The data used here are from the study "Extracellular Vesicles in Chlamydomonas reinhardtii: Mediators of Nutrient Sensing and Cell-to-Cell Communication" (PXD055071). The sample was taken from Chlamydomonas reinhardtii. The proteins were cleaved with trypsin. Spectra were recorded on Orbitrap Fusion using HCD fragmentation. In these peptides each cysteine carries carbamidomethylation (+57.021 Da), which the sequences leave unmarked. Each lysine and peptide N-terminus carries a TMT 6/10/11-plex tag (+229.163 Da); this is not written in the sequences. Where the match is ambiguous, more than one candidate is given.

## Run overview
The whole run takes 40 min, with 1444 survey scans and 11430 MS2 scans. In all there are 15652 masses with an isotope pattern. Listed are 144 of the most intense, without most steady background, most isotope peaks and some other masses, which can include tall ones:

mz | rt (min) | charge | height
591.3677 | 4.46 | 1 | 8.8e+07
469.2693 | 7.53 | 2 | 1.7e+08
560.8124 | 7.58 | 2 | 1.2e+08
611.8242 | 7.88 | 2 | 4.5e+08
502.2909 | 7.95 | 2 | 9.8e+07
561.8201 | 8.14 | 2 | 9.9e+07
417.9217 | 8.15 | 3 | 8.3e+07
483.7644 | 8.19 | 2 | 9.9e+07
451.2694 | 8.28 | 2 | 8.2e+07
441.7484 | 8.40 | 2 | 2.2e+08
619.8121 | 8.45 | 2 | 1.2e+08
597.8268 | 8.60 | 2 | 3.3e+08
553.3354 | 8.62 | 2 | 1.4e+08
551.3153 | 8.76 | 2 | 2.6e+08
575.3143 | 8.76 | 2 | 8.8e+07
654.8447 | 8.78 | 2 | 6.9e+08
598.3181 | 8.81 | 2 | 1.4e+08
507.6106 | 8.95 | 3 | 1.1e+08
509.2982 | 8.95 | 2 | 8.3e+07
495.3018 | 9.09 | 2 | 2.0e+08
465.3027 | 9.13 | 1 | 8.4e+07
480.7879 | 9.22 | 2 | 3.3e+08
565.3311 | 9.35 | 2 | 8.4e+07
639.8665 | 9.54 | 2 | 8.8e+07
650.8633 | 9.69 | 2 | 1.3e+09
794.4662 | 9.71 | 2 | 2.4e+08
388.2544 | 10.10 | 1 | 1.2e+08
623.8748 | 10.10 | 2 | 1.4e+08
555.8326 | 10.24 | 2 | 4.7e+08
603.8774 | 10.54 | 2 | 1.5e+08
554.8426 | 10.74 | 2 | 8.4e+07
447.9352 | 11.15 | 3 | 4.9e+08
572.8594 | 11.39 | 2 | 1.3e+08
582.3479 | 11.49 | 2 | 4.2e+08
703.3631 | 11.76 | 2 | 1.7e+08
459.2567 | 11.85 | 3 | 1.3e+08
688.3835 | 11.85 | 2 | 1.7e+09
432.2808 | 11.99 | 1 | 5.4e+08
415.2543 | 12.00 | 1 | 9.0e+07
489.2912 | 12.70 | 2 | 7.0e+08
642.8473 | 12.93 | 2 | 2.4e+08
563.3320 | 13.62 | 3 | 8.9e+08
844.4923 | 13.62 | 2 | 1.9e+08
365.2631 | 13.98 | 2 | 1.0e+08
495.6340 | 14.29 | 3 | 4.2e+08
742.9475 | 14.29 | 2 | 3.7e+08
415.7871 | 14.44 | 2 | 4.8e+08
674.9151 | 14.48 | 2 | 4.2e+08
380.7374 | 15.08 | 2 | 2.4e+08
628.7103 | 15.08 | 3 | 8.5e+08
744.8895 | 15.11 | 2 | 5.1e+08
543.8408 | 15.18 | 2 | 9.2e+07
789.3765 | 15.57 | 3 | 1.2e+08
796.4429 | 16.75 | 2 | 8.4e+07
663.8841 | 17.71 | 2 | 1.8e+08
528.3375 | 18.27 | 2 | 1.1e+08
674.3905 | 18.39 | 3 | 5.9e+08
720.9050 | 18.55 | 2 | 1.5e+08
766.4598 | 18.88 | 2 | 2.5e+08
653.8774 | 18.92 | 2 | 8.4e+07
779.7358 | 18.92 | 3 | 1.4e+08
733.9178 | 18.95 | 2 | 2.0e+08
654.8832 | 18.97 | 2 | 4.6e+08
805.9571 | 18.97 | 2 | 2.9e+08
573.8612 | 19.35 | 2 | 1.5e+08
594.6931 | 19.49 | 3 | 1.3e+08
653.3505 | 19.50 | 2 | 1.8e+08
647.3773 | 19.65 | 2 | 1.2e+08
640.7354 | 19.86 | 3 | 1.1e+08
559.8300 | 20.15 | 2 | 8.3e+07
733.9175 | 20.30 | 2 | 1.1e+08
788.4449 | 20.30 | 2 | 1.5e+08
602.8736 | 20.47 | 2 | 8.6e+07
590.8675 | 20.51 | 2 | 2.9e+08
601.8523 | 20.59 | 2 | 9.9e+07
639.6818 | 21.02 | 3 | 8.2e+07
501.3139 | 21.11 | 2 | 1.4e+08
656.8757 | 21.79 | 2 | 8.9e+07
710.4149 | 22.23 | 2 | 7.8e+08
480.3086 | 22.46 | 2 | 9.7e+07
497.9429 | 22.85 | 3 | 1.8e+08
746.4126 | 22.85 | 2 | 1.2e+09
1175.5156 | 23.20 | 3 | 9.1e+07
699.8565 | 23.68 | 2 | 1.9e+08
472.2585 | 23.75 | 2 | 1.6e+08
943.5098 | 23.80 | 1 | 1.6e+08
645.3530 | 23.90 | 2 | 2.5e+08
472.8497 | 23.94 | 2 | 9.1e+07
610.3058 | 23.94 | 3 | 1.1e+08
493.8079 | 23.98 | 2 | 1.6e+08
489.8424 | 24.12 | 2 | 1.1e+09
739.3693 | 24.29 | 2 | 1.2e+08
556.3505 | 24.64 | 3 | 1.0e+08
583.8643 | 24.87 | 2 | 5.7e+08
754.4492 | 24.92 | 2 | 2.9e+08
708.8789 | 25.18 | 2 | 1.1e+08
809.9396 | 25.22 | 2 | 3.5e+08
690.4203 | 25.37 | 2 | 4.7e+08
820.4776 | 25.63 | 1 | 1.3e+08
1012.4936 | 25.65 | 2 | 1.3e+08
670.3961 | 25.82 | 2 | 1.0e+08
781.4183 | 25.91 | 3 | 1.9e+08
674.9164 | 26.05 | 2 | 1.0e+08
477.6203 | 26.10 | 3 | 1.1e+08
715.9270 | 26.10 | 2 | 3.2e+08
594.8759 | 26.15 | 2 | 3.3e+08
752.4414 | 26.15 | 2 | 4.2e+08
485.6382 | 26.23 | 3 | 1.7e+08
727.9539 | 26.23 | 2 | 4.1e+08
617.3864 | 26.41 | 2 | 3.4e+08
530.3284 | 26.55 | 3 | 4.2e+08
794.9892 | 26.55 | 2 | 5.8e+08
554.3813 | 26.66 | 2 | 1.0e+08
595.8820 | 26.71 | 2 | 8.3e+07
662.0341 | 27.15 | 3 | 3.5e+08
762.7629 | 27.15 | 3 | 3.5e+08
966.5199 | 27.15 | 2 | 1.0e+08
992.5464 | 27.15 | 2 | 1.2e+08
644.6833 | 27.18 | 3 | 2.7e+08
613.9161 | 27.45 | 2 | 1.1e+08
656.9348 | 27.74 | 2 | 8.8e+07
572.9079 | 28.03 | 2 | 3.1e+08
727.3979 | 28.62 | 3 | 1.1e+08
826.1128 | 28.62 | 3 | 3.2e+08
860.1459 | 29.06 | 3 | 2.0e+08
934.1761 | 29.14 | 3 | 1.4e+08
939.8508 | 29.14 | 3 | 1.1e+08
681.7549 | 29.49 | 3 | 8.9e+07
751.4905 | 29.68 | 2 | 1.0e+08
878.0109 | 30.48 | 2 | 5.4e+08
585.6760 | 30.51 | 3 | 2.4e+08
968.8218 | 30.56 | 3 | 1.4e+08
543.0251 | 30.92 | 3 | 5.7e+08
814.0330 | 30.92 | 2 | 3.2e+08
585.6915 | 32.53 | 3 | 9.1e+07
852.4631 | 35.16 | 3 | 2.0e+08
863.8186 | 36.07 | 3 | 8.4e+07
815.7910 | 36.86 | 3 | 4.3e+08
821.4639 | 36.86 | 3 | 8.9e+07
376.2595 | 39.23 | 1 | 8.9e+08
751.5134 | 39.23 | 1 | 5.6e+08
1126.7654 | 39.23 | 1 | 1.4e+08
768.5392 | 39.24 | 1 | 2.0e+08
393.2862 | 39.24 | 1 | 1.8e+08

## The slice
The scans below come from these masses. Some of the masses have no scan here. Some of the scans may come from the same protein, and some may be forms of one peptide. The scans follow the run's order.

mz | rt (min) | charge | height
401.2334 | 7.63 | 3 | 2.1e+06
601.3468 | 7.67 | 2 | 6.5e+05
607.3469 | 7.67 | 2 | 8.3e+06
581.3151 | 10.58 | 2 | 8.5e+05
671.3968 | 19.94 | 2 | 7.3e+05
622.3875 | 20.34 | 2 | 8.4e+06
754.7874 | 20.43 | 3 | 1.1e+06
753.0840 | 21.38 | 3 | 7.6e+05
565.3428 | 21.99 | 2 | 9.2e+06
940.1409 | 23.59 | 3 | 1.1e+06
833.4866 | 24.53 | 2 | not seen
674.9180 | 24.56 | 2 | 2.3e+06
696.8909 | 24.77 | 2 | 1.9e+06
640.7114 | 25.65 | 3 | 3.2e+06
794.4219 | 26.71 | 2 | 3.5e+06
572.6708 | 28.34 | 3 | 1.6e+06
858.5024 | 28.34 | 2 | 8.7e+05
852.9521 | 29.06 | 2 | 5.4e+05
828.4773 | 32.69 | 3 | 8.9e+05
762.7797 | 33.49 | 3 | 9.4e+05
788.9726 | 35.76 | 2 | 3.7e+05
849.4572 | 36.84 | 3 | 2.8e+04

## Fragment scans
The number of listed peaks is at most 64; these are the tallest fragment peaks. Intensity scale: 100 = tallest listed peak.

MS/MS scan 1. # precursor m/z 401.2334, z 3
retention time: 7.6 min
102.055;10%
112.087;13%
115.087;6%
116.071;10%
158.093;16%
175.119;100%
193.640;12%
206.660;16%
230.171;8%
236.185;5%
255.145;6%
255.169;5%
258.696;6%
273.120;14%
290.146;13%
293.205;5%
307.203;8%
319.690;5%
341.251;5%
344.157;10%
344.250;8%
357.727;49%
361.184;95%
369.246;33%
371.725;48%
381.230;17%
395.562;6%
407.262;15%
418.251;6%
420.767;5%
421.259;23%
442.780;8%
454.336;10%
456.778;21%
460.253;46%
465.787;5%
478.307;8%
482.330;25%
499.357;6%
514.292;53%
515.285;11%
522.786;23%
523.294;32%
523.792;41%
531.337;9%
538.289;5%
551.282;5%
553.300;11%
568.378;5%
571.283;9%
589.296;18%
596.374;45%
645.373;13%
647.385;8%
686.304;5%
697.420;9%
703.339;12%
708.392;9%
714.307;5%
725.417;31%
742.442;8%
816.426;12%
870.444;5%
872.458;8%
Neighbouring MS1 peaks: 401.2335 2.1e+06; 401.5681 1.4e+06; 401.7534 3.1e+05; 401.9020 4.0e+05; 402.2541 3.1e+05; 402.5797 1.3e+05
Hits:
1) RLNEVADR (99%)
Annotated peaks:
102.055 E immonium
112.087 R-NH3 immonium
158.093 y1-NH3
175.119 y1
193.640 b1++
230.171 whole tag
273.120 y2-NH3
290.146 y2
307.203 b3++
344.157 y3-NH3
361.184 y3
371.725 b4++
395.562 prec-NH3+++
421.259 b5++
456.778 b6++
460.253 y4
482.330 b2-NH3
499.357 b2
514.292 b7++
571.283 y5-H2O
589.296 y5
596.374 b3-NH3
703.339 y6
725.417 b4-NH3
742.442 b4
816.426 y7

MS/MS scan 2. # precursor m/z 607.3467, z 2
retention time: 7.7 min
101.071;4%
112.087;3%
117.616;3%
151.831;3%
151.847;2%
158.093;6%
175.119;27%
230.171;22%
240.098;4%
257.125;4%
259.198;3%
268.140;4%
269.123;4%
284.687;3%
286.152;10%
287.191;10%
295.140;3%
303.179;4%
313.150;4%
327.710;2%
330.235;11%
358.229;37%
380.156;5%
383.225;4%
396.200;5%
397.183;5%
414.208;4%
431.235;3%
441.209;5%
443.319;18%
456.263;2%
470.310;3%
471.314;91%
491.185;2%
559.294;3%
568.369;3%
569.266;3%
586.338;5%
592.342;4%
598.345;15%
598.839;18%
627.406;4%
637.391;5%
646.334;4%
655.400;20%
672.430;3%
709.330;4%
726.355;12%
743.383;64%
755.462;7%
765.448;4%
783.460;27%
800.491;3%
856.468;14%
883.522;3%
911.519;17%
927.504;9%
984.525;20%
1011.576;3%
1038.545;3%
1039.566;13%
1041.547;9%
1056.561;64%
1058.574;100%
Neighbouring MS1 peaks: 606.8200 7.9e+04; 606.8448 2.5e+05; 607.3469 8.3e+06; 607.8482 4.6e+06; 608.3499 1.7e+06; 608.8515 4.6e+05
Hits:
1) GALPSQQQR (99%)
Annotated peaks:
101.071 Q immonium
112.087 R-NH3 immonium
158.093 y1-NH3
175.119 y1
230.171 whole tag
257.125 int(QQ)
259.198 a1
286.152 y2-NH3
287.191 b1
295.140 int(PSQ-H2O)
303.179 y2
313.150 int(PSQ)
330.235 a2
358.229 b2
414.208 y3-NH3
431.235 y3
441.209 int(PSQQ)
443.319 a3
471.314 b3
559.294 y4
568.369 b4
569.266 int(PSQQQ)
598.345 prec-H2O++
598.839 prec-NH3++
627.406 a5
637.391 b5-H2O
646.334 y5
655.400 b5
726.355 y6-NH3
743.383 y6
755.462 a6
765.448 b6-H2O
783.460 b6
856.468 y7
883.522 a7
911.519 b7
927.504 y8
1011.576 a8
1039.566 b8

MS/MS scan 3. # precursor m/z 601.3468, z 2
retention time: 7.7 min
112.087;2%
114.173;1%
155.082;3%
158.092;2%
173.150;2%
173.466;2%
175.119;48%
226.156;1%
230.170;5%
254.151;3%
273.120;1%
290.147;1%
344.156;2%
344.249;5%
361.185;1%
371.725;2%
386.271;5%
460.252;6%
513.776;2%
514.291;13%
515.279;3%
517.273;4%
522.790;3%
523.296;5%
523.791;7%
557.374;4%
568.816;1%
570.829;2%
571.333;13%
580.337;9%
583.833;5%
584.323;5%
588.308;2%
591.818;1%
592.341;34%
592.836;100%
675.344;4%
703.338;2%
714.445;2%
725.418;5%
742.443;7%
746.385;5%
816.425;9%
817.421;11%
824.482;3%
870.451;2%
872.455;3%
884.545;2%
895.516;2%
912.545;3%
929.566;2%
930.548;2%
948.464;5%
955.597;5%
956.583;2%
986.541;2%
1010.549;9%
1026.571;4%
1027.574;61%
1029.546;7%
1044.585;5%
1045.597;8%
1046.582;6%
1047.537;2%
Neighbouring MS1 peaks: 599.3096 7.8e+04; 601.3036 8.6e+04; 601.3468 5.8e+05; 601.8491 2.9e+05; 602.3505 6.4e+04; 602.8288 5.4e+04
Same neutral mass as scan 1, at another charge and at about the same time. Recurring here: that scan's b4++, b7++, y1, y2, y3, y4, y6 and y7.
Hits:
1) RLNEVADR (99%)
Annotated peaks:
112.087 R-NH3 immonium
158.092 y1-NH3
175.119 y1
230.170 whole tag
273.120 y2-NH3
290.147 y2
344.156 y3-NH3
361.185 y3
371.725 b4++
386.271 b1
460.252 y4
514.291 b7++
592.341 prec-H2O++
592.836 prec-NH3++
703.338 y6
714.445 a4
725.418 b4-NH3
742.443 b4
816.425 y7
824.482 b5-NH3
895.516 b6-NH3
912.545 b6
1010.549 b7-NH3
1027.574 b7

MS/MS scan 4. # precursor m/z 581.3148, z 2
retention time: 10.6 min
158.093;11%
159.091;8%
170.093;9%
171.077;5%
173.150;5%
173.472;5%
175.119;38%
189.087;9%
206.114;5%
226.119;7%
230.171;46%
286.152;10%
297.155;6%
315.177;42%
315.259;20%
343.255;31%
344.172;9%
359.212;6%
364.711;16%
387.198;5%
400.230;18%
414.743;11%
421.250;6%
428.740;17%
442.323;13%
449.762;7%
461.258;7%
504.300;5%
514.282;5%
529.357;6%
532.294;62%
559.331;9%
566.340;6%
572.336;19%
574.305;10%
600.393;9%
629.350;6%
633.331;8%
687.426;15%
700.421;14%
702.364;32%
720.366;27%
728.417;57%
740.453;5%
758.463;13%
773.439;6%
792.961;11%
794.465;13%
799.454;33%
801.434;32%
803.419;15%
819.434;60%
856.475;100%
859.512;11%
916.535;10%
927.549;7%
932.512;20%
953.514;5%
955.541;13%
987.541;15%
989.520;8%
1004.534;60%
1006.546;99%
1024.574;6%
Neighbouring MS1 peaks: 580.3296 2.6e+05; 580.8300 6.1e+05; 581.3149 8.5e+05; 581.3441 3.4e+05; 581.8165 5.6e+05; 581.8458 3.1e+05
Hits:
1) ESQQVWR (90%)
Annotated peaks:
158.093 y1-NH3
159.091 W immonium
175.119 y1
230.171 whole tag
286.152 y4-NH3++
344.172 y2-NH3
359.212 b1
574.305 b3
702.364 b4
773.439 a5
801.434 b5
803.419 y6
Another precursor seems to contribute: IVSASATGAR (2+, m/z 581.35): b2 442.323, b3 529.357, b4 600.393, y7 633.331, b5 687.426, y8 720.366, b6 758.463, y9 819.434, b7 859.512, b8 916.535

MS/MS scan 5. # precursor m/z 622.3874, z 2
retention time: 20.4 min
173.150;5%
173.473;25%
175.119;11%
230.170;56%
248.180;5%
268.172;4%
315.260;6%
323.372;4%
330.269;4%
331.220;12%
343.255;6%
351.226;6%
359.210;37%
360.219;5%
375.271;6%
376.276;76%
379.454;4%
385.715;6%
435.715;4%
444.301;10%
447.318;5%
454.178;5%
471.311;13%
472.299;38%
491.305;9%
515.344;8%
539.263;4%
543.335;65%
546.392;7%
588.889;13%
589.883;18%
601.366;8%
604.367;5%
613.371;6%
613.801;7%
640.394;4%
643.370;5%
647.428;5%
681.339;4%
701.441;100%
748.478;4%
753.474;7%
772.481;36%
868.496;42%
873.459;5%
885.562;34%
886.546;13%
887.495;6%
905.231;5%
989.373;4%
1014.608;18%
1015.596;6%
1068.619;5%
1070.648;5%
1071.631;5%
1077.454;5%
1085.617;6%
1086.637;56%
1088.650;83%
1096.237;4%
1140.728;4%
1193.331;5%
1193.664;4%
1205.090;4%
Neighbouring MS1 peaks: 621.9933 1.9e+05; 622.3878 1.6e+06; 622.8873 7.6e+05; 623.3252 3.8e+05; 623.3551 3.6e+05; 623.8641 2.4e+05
Hits:
1) ELAPLDK (99%)
Annotated peaks:
230.170 whole tag
331.220 a1
351.226 y4++
359.210 b1
376.276 y1
444.301 a2
472.299 b2
491.305 y2
515.344 a3
543.335 b3
640.394 b4
701.441 y4
753.474 b5
772.481 y5
868.496 b6
885.562 y6

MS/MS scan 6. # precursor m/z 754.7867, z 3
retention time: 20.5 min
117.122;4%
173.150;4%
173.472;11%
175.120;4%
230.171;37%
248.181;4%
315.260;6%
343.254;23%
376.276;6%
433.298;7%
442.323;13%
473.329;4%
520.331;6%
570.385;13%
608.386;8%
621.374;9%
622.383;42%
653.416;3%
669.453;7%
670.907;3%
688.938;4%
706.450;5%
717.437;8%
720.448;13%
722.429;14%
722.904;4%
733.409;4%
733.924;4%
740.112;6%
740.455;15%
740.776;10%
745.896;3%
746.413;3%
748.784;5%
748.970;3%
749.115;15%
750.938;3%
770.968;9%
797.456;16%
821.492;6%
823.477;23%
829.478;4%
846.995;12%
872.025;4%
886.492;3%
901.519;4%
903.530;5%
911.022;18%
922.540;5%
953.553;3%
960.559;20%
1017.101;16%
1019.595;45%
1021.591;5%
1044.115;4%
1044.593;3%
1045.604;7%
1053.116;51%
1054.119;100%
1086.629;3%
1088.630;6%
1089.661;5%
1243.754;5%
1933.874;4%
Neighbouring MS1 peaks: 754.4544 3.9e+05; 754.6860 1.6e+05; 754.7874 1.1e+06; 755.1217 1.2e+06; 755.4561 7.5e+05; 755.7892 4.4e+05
Hits:
1) LVQVCGKPVTTTSGK (99%)
Annotated peaks:
230.171 whole tag
315.260 a1
343.254 b1
376.276 y1
433.298 y2
442.323 b2
520.331 y3
570.385 b3
621.374 y4
622.383 b7++
669.453 b4
670.907 b8++
688.938 y9++
717.437 y10++
720.448 b9++
722.429 y5
748.784 prec-H2O+++
749.115 prec-NH3+++
770.968 b10++
797.456 y11++
821.492 b11++
823.477 y6
829.478 b5
846.995 y12++
872.025 b12++
886.492 b6
911.022 y13++
922.540 y7
960.559 y14++
1019.595 y8
1243.754 b7

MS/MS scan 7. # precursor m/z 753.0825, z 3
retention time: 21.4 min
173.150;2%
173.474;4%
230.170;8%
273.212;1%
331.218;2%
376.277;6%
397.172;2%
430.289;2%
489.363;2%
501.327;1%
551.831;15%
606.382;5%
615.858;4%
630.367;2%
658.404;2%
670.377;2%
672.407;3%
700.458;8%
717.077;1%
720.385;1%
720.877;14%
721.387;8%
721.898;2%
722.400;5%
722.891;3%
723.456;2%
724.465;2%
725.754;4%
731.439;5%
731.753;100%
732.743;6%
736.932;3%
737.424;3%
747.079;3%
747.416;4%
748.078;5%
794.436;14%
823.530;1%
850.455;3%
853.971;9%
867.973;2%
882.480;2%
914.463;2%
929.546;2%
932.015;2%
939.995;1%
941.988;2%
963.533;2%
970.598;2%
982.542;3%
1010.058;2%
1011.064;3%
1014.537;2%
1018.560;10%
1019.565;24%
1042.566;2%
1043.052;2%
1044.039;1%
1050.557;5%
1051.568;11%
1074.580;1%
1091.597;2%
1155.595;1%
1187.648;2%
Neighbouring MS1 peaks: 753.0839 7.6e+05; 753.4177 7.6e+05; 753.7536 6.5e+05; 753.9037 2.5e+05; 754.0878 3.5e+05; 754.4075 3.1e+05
Hits:
1) TVAEKDQIEDFM(ox)K (99%)
Annotated peaks:
230.170 whole tag
331.218 b1
376.277 y1
430.289 b2
501.327 b3
551.831 b6++
606.382 y3-CH4SO
615.858 b7++
630.367 b4
670.377 y3
672.407 b8++
731.753 prec-CH4SO+++
736.932 b9++
747.079 prec-H2O+++
747.416 prec-NH3+++
794.436 b10++
850.455 y5-CH4SO
867.973 b11++
914.463 y5
963.533 y6-CH4SO
970.598 b5-NH3
1091.597 y7-CH4SO
1155.595 y7

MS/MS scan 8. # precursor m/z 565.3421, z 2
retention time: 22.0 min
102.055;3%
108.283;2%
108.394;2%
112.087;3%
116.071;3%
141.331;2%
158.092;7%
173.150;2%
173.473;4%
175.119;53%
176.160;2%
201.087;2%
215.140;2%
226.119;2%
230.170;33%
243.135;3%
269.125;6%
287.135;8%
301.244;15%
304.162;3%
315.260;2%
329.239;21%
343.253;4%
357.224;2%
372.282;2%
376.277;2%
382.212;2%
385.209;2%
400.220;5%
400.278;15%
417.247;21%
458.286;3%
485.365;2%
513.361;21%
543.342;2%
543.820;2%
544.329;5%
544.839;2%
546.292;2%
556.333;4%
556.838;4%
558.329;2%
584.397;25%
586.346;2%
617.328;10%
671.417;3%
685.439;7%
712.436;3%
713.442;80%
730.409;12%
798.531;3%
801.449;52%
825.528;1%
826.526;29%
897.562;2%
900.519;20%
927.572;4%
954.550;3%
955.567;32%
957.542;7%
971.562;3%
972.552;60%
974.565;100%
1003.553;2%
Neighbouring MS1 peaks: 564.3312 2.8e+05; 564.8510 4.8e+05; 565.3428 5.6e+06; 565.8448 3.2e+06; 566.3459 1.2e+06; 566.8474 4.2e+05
Hits:
1) VALAELER (99%)
Annotated peaks:
102.055 E immonium
112.087 R-NH3 immonium
158.092 y1-NH3
175.119 y1
201.087 int(AE)
215.140 int(EL-CO)
230.170 whole tag
243.135 int(EL)
287.135 y2-NH3
301.244 a1
304.162 y2
329.239 b1
372.282 a2
385.209 int(ALAE)
400.220 y3-NH3
400.278 b2
417.247 y3
485.365 a3
513.361 b3
546.292 y4
556.333 prec-H2O++
556.838 prec-H2O++ 13C
584.397 b4
617.328 y5
713.442 b5
730.409 y6
798.531 a6
801.449 y7
826.526 b6
927.572 a7
955.567 b7

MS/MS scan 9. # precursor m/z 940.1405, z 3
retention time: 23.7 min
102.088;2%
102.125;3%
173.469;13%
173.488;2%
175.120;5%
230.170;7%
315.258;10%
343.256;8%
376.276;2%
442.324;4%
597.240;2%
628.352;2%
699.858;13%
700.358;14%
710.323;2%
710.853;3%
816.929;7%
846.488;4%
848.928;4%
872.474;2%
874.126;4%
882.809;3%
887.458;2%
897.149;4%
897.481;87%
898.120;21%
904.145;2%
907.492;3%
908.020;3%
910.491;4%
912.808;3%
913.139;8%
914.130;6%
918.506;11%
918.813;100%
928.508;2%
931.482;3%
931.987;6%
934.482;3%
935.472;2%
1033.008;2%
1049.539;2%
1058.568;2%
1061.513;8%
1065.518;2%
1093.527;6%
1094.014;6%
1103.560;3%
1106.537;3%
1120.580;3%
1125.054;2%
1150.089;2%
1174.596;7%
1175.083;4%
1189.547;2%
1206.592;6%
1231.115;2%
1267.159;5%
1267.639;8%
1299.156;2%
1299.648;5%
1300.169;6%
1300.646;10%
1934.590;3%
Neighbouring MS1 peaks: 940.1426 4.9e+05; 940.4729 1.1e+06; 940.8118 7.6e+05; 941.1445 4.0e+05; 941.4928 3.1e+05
Hits:
1) IVTM(ox)GYPDRENLATIYTNM(ox)AQR (60%)
2) anything else (40%)
Annotated peaks:
175.120 y1
230.170 whole tag
315.258 a1
343.256 b1
442.324 b2
816.929 y14-CH4SO++
848.928 y14++
910.491 b6
918.813 prec-CH4SO+++
1049.539 y9-CH4SO
1120.580 y10-CH4SO

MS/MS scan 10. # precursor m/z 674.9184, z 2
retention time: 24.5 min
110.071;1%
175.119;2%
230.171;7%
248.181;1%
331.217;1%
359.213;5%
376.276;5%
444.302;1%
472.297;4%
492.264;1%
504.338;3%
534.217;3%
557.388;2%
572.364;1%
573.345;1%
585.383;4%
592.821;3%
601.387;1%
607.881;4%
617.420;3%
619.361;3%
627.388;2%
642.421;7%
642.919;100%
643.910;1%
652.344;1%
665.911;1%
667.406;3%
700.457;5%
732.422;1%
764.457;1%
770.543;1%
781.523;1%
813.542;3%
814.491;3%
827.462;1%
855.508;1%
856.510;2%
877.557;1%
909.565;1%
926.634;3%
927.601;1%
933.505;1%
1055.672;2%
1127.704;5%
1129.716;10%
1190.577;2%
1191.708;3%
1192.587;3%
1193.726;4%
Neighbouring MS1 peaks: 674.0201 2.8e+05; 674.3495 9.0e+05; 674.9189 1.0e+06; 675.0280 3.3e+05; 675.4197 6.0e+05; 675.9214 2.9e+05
Hits:
1) ELLM(ox)LQK (90%)
Annotated peaks:
230.171 whole tag
331.217 a1
359.213 b1
376.276 y1
444.302 a2
472.297 b2
504.338 y2
557.388 a3
585.383 b3
617.420 y3
642.919 prec-CH4SO++
665.911 prec-H2O++
700.457 y4-CH4SO
732.422 b4
764.457 y4
813.542 y5-CH4SO
909.565 b6-CH4SO

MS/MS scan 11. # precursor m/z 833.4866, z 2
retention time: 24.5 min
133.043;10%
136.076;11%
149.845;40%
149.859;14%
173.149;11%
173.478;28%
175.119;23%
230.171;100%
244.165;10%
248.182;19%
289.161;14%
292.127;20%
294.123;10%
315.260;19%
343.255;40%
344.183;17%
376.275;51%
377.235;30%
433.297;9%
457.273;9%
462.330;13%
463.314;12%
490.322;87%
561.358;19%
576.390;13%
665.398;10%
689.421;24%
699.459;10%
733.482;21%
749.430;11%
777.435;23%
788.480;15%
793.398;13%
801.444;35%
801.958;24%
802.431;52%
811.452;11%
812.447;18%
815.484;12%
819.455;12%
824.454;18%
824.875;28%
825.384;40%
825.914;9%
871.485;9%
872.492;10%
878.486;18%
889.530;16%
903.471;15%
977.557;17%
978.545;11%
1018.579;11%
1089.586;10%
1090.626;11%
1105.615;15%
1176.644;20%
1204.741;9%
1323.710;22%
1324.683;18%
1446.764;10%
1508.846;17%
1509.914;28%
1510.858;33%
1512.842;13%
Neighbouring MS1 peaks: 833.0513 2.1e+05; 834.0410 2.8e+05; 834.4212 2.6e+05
Hits:
1) LFSAETVGAAGGK (99%)
Annotated peaks:
230.171 whole tag
315.260 a1
343.255 b1
376.275 y1
433.297 y2
462.330 a2
490.322 b2
561.358 y4
689.421 y6
777.435 b5
788.480 y7
872.492 y8-NH3
878.486 b6
889.530 y8
977.557 b7
1018.579 y9
1105.615 b9
1176.644 b10
1323.710 y12

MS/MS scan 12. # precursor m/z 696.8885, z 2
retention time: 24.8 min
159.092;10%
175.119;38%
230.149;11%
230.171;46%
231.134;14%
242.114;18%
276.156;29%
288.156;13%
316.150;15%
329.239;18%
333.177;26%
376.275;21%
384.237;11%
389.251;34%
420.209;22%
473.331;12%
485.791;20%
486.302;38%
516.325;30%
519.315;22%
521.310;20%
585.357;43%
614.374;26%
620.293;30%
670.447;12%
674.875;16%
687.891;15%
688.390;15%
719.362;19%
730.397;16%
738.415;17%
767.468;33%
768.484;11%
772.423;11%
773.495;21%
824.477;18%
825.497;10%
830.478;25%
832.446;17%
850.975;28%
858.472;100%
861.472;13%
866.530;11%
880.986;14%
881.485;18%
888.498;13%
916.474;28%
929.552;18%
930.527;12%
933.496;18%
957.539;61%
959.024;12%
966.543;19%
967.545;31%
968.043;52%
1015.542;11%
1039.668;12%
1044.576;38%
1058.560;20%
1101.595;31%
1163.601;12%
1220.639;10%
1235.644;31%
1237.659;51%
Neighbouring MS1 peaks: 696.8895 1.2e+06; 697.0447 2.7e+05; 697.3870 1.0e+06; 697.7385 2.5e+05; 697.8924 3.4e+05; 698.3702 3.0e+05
Hits:
1) SGMDVITLATR (90%)
Annotated peaks:
175.119 y1
230.171 whole tag
620.293 b4
687.891 prec-H2O++
688.390 prec-H2O++ 13C
719.362 b5
773.495 y7
832.446 b6
933.496 b7
1058.560 y10-H2O

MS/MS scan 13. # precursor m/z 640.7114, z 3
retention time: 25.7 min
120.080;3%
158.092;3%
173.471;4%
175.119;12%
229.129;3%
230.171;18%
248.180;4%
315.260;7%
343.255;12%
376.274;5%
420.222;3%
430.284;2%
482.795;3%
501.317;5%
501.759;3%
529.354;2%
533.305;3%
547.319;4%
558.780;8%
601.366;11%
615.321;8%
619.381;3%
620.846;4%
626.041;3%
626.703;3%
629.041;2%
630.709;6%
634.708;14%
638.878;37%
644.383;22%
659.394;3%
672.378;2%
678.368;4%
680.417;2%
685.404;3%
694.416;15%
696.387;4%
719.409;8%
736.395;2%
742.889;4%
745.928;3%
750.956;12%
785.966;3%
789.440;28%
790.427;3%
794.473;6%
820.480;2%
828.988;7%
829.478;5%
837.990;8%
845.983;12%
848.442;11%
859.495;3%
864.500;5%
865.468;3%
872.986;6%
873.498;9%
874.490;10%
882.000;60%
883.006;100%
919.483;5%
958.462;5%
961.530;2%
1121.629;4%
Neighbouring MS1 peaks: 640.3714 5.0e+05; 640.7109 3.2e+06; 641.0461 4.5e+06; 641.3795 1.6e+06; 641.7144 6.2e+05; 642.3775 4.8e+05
Hits:
1) ISVDKAESVLSSAR (99%)
Annotated peaks:
158.092 y1-NH3
175.119 y1
229.129 y2-NH3
230.171 whole tag
315.260 a1
343.255 b1
420.222 y4
430.284 b2
501.317 b5++
529.354 b3
533.305 y5
601.366 b7++
634.708 prec-H2O+++
638.878 y10++
644.383 b4
659.394 int(SVDK)
685.404 b9-H2O++
694.416 b9++
696.387 y11++
719.409 y7
745.928 y12++
750.956 b10++
785.966 b11-NH3++
789.440 y13++
794.473 b11++
828.988 b12-H2O++
829.478 b12-NH3++
837.990 b12++
848.442 y8
864.500 b13-H2O++
873.498 b13++
919.483 y9

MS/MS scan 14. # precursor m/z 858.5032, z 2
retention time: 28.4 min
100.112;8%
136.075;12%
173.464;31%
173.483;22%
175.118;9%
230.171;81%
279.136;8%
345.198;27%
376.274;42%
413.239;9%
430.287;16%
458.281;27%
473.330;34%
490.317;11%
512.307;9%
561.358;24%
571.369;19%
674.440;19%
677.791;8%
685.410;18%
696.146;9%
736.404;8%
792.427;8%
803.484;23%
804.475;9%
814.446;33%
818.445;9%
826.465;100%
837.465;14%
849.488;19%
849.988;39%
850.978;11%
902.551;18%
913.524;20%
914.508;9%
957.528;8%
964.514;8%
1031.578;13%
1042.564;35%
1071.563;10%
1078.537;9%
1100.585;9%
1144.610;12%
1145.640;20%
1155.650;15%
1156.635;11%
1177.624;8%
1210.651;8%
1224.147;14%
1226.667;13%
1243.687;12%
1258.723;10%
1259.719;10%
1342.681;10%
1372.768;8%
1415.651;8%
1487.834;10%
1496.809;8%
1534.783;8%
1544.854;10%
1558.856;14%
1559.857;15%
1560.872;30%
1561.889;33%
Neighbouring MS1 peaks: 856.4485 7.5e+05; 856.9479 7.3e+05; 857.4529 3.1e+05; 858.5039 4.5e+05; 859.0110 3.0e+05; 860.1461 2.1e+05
Hits:
1) DILNEVEIANK (99%)
Annotated peaks:
230.171 whole tag
345.198 b1
376.274 y1
413.239 int(VEIA)
430.287 a2
458.281 b2
490.317 y2
561.358 y3
571.369 b3
674.440 y4
685.410 b4
803.484 y5
814.446 b5
849.488 prec-H2O++
849.988 prec-NH3++
902.551 y6
913.524 b6
1042.564 b7
1145.640 y8
1155.650 b8
1258.723 y9
1259.719 y9 13C

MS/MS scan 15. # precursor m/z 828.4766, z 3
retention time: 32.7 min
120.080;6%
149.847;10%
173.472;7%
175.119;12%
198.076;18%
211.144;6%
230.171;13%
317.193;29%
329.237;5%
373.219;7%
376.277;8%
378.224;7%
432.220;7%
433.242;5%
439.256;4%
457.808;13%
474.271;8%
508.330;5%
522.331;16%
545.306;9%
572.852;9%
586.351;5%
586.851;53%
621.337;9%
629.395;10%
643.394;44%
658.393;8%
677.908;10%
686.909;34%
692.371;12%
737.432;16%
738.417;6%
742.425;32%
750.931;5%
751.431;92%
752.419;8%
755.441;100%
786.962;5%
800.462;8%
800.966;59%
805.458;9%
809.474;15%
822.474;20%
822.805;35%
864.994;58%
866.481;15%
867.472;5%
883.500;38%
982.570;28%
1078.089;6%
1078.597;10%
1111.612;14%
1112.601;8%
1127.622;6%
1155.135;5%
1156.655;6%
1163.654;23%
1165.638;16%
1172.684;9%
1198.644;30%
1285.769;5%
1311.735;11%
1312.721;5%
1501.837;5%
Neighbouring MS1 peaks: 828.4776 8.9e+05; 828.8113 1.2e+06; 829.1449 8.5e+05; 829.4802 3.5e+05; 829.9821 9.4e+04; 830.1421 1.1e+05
Hits:
1) VKVEEELSEVQPLIDAAR (99%)
Annotated peaks:
175.119 y1
211.144 int(PL)
230.171 whole tag
317.193 y3
329.237 b1
378.224 y7++
432.220 y4
439.256 int(PLID)
457.808 b4++
522.331 b5++
545.306 y5
586.851 b6++
643.394 b7++
658.393 y6
677.908 b8-H2O++
686.909 b8++
737.432 y7-H2O
738.417 y7-NH3
742.425 b9-H2O++
751.431 b9++
755.441 y7
800.966 b10++
822.474 prec-H2O+++
822.805 prec-NH3+++
864.994 b11++
866.481 y8-NH3
883.500 y8
982.570 y9
1078.089 y17++
1078.597 y17++ 13C
1111.612 y10
1172.684 b6
1198.644 y11
1285.769 b7
1311.735 y12

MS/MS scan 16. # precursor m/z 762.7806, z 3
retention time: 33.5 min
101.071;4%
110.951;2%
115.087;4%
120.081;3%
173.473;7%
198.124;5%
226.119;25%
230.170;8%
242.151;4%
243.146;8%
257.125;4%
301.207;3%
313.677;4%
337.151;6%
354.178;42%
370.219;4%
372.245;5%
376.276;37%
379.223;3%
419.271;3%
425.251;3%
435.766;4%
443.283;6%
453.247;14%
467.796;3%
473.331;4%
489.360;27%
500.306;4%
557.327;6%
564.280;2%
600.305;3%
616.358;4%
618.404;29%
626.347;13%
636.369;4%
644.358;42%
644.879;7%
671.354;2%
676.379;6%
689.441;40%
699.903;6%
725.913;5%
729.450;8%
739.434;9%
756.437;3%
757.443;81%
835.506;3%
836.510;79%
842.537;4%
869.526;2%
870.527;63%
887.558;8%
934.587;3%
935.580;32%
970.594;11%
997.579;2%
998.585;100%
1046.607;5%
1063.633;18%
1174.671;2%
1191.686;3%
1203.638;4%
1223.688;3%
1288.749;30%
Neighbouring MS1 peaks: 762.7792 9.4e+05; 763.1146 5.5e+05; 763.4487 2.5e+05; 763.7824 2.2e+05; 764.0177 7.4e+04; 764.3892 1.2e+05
Hits:
1) AAAGGSLIQPQQVFAEIK (99%)
Annotated peaks:
101.071 Q immonium
120.081 F immonium
198.124 int(QP-CO)
226.119 int(QP)
230.170 whole tag
242.151 int(IQ)
257.125 int(QQ)
301.207 b1
354.178 int(QPQ)
372.245 b2
376.276 y1
443.283 b3
453.247 int(PQQV)
489.360 y2
500.306 b4
557.327 b5
618.404 y3
626.347 b6-H2O
636.369 y9-NH3++
644.358 b6
644.879 y9++
671.354 int(PQQVFA)
689.441 y4
699.903 y10-H2O++
729.450 a7
739.434 b7-H2O
757.443 b7
836.510 y5
842.537 a8
870.527 b8
935.580 y6
970.594 a9
998.585 b9
1046.607 y7-NH3
1063.633 y7
1174.671 y8-NH3
1191.686 y8
1223.688 b11
1288.749 y9

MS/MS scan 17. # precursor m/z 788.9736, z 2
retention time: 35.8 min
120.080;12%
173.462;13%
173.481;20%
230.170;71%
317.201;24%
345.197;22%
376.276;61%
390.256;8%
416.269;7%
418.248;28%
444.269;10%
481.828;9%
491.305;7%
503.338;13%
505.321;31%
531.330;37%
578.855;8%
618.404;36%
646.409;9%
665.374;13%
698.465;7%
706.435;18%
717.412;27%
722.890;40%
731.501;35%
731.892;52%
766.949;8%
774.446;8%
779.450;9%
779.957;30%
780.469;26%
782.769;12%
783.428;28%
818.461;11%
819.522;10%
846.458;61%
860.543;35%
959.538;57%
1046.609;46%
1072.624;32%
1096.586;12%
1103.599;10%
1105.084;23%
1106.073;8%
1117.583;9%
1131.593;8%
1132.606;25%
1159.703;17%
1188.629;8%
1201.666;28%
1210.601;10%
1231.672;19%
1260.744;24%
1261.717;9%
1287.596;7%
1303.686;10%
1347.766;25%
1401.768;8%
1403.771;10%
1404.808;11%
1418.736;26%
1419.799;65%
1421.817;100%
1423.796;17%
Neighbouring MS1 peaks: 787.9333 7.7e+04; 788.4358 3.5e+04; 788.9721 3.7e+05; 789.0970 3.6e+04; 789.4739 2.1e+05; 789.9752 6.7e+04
Hits:
1) STLWELLEK (99%)
Annotated peaks:
230.170 whole tag
317.201 b1
376.276 y1
390.256 a2
418.248 b2
503.338 a3
505.321 y2
531.330 b3
618.404 y3
717.412 b4
779.957 prec-H2O++
780.469 prec-NH3++
818.461 a5
846.458 b5
860.543 y5
959.538 b6
1046.609 y6
1072.624 b7
1159.703 y7
1201.666 b8
1260.744 y8

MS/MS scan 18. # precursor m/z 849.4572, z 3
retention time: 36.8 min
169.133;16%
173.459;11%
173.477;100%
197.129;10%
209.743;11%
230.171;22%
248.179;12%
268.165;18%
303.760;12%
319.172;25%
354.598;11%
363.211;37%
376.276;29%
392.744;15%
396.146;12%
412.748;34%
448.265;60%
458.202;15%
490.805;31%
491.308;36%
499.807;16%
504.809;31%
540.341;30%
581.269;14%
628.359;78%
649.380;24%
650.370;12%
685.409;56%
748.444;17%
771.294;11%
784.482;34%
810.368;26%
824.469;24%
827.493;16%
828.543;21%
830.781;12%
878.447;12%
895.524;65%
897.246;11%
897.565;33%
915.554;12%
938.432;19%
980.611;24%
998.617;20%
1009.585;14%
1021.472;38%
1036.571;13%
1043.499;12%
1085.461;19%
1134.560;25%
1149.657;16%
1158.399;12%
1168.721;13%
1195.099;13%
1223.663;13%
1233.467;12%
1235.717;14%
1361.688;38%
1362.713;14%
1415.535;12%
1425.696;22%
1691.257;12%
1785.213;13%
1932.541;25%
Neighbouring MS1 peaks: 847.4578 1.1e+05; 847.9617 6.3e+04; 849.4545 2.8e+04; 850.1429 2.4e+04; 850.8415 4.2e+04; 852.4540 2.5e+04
Hits:
1) AAAGGAPVALLGGLIM(ox)QGATFDGSR (90%)
Annotated peaks:
230.171 whole tag
268.165 int(APV)
319.172 y3
581.269 y5
628.359 b6
810.368 y8
824.469 b8
895.524 b9
938.432 y9
1021.472 y10-CH4SO
1085.461 y10
1235.717 b13
1425.696 y14

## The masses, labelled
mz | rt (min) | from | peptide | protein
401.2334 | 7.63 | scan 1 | RLNEVADR | DHC1B
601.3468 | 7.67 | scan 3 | RLNEVADR | DHC1B
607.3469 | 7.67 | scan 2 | GALPSQQQR | DHC1B
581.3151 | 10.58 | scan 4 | ESQQVWR | DHC1B
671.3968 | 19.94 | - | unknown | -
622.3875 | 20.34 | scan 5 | ELAPLDK | DHC1B
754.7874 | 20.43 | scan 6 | LVQVCGKPVTTTSGK | DHC1B
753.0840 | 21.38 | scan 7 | TVAEKDQIEDFM(ox)K | DHC1B
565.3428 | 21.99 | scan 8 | VALAELER | DHC1B
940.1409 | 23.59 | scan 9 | IVTM(ox)GYPDRENLATIYTNM(ox)AQR (uncertain) | DHC1B, if the peptide is right
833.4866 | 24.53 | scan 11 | LFSAETVGAAGGK | DHC1B
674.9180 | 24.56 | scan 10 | ELLM(ox)LQK | DHC1B
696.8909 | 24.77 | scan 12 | SGMDVITLATR | DHC1B
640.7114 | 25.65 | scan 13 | ISVDKAESVLSSAR | DHC1B
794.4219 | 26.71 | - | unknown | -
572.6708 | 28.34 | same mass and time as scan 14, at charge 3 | DILNEVEIANK | DHC1B
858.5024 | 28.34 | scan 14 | DILNEVEIANK | DHC1B
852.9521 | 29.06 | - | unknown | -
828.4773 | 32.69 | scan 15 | VKVEEELSEVQPLIDAAR | DHC1B
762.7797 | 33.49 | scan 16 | AAAGGSLIQPQQVFAEIK | DHC1B
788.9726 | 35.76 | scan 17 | STLWELLEK | DHC1B
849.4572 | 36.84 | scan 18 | AAAGGAPVALLGGLIM(ox)QGATFDGSR | DHC1B

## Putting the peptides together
- Scans 1, 2, 3, 4, 5, 6, 7, 8, 10, 11, 12, 13, 14, 15, 16, 17 and 18: 16 peptides of Cytoplasmic dynein 2 heavy chain 1 (DHC1B, Q9SMH5). These scans cover residues 455-472, 654-664, 730-737, 793-799, 993-1005, 1422-1430, 2041-2049, 2374-2388, 2771-2777, 2988-3005, 3176-3189, 3450-3457, 3808-3814, 3910-3920, 3959-3971 and 4235-4259 of its 4334 residues. Scan 9 may belong here too.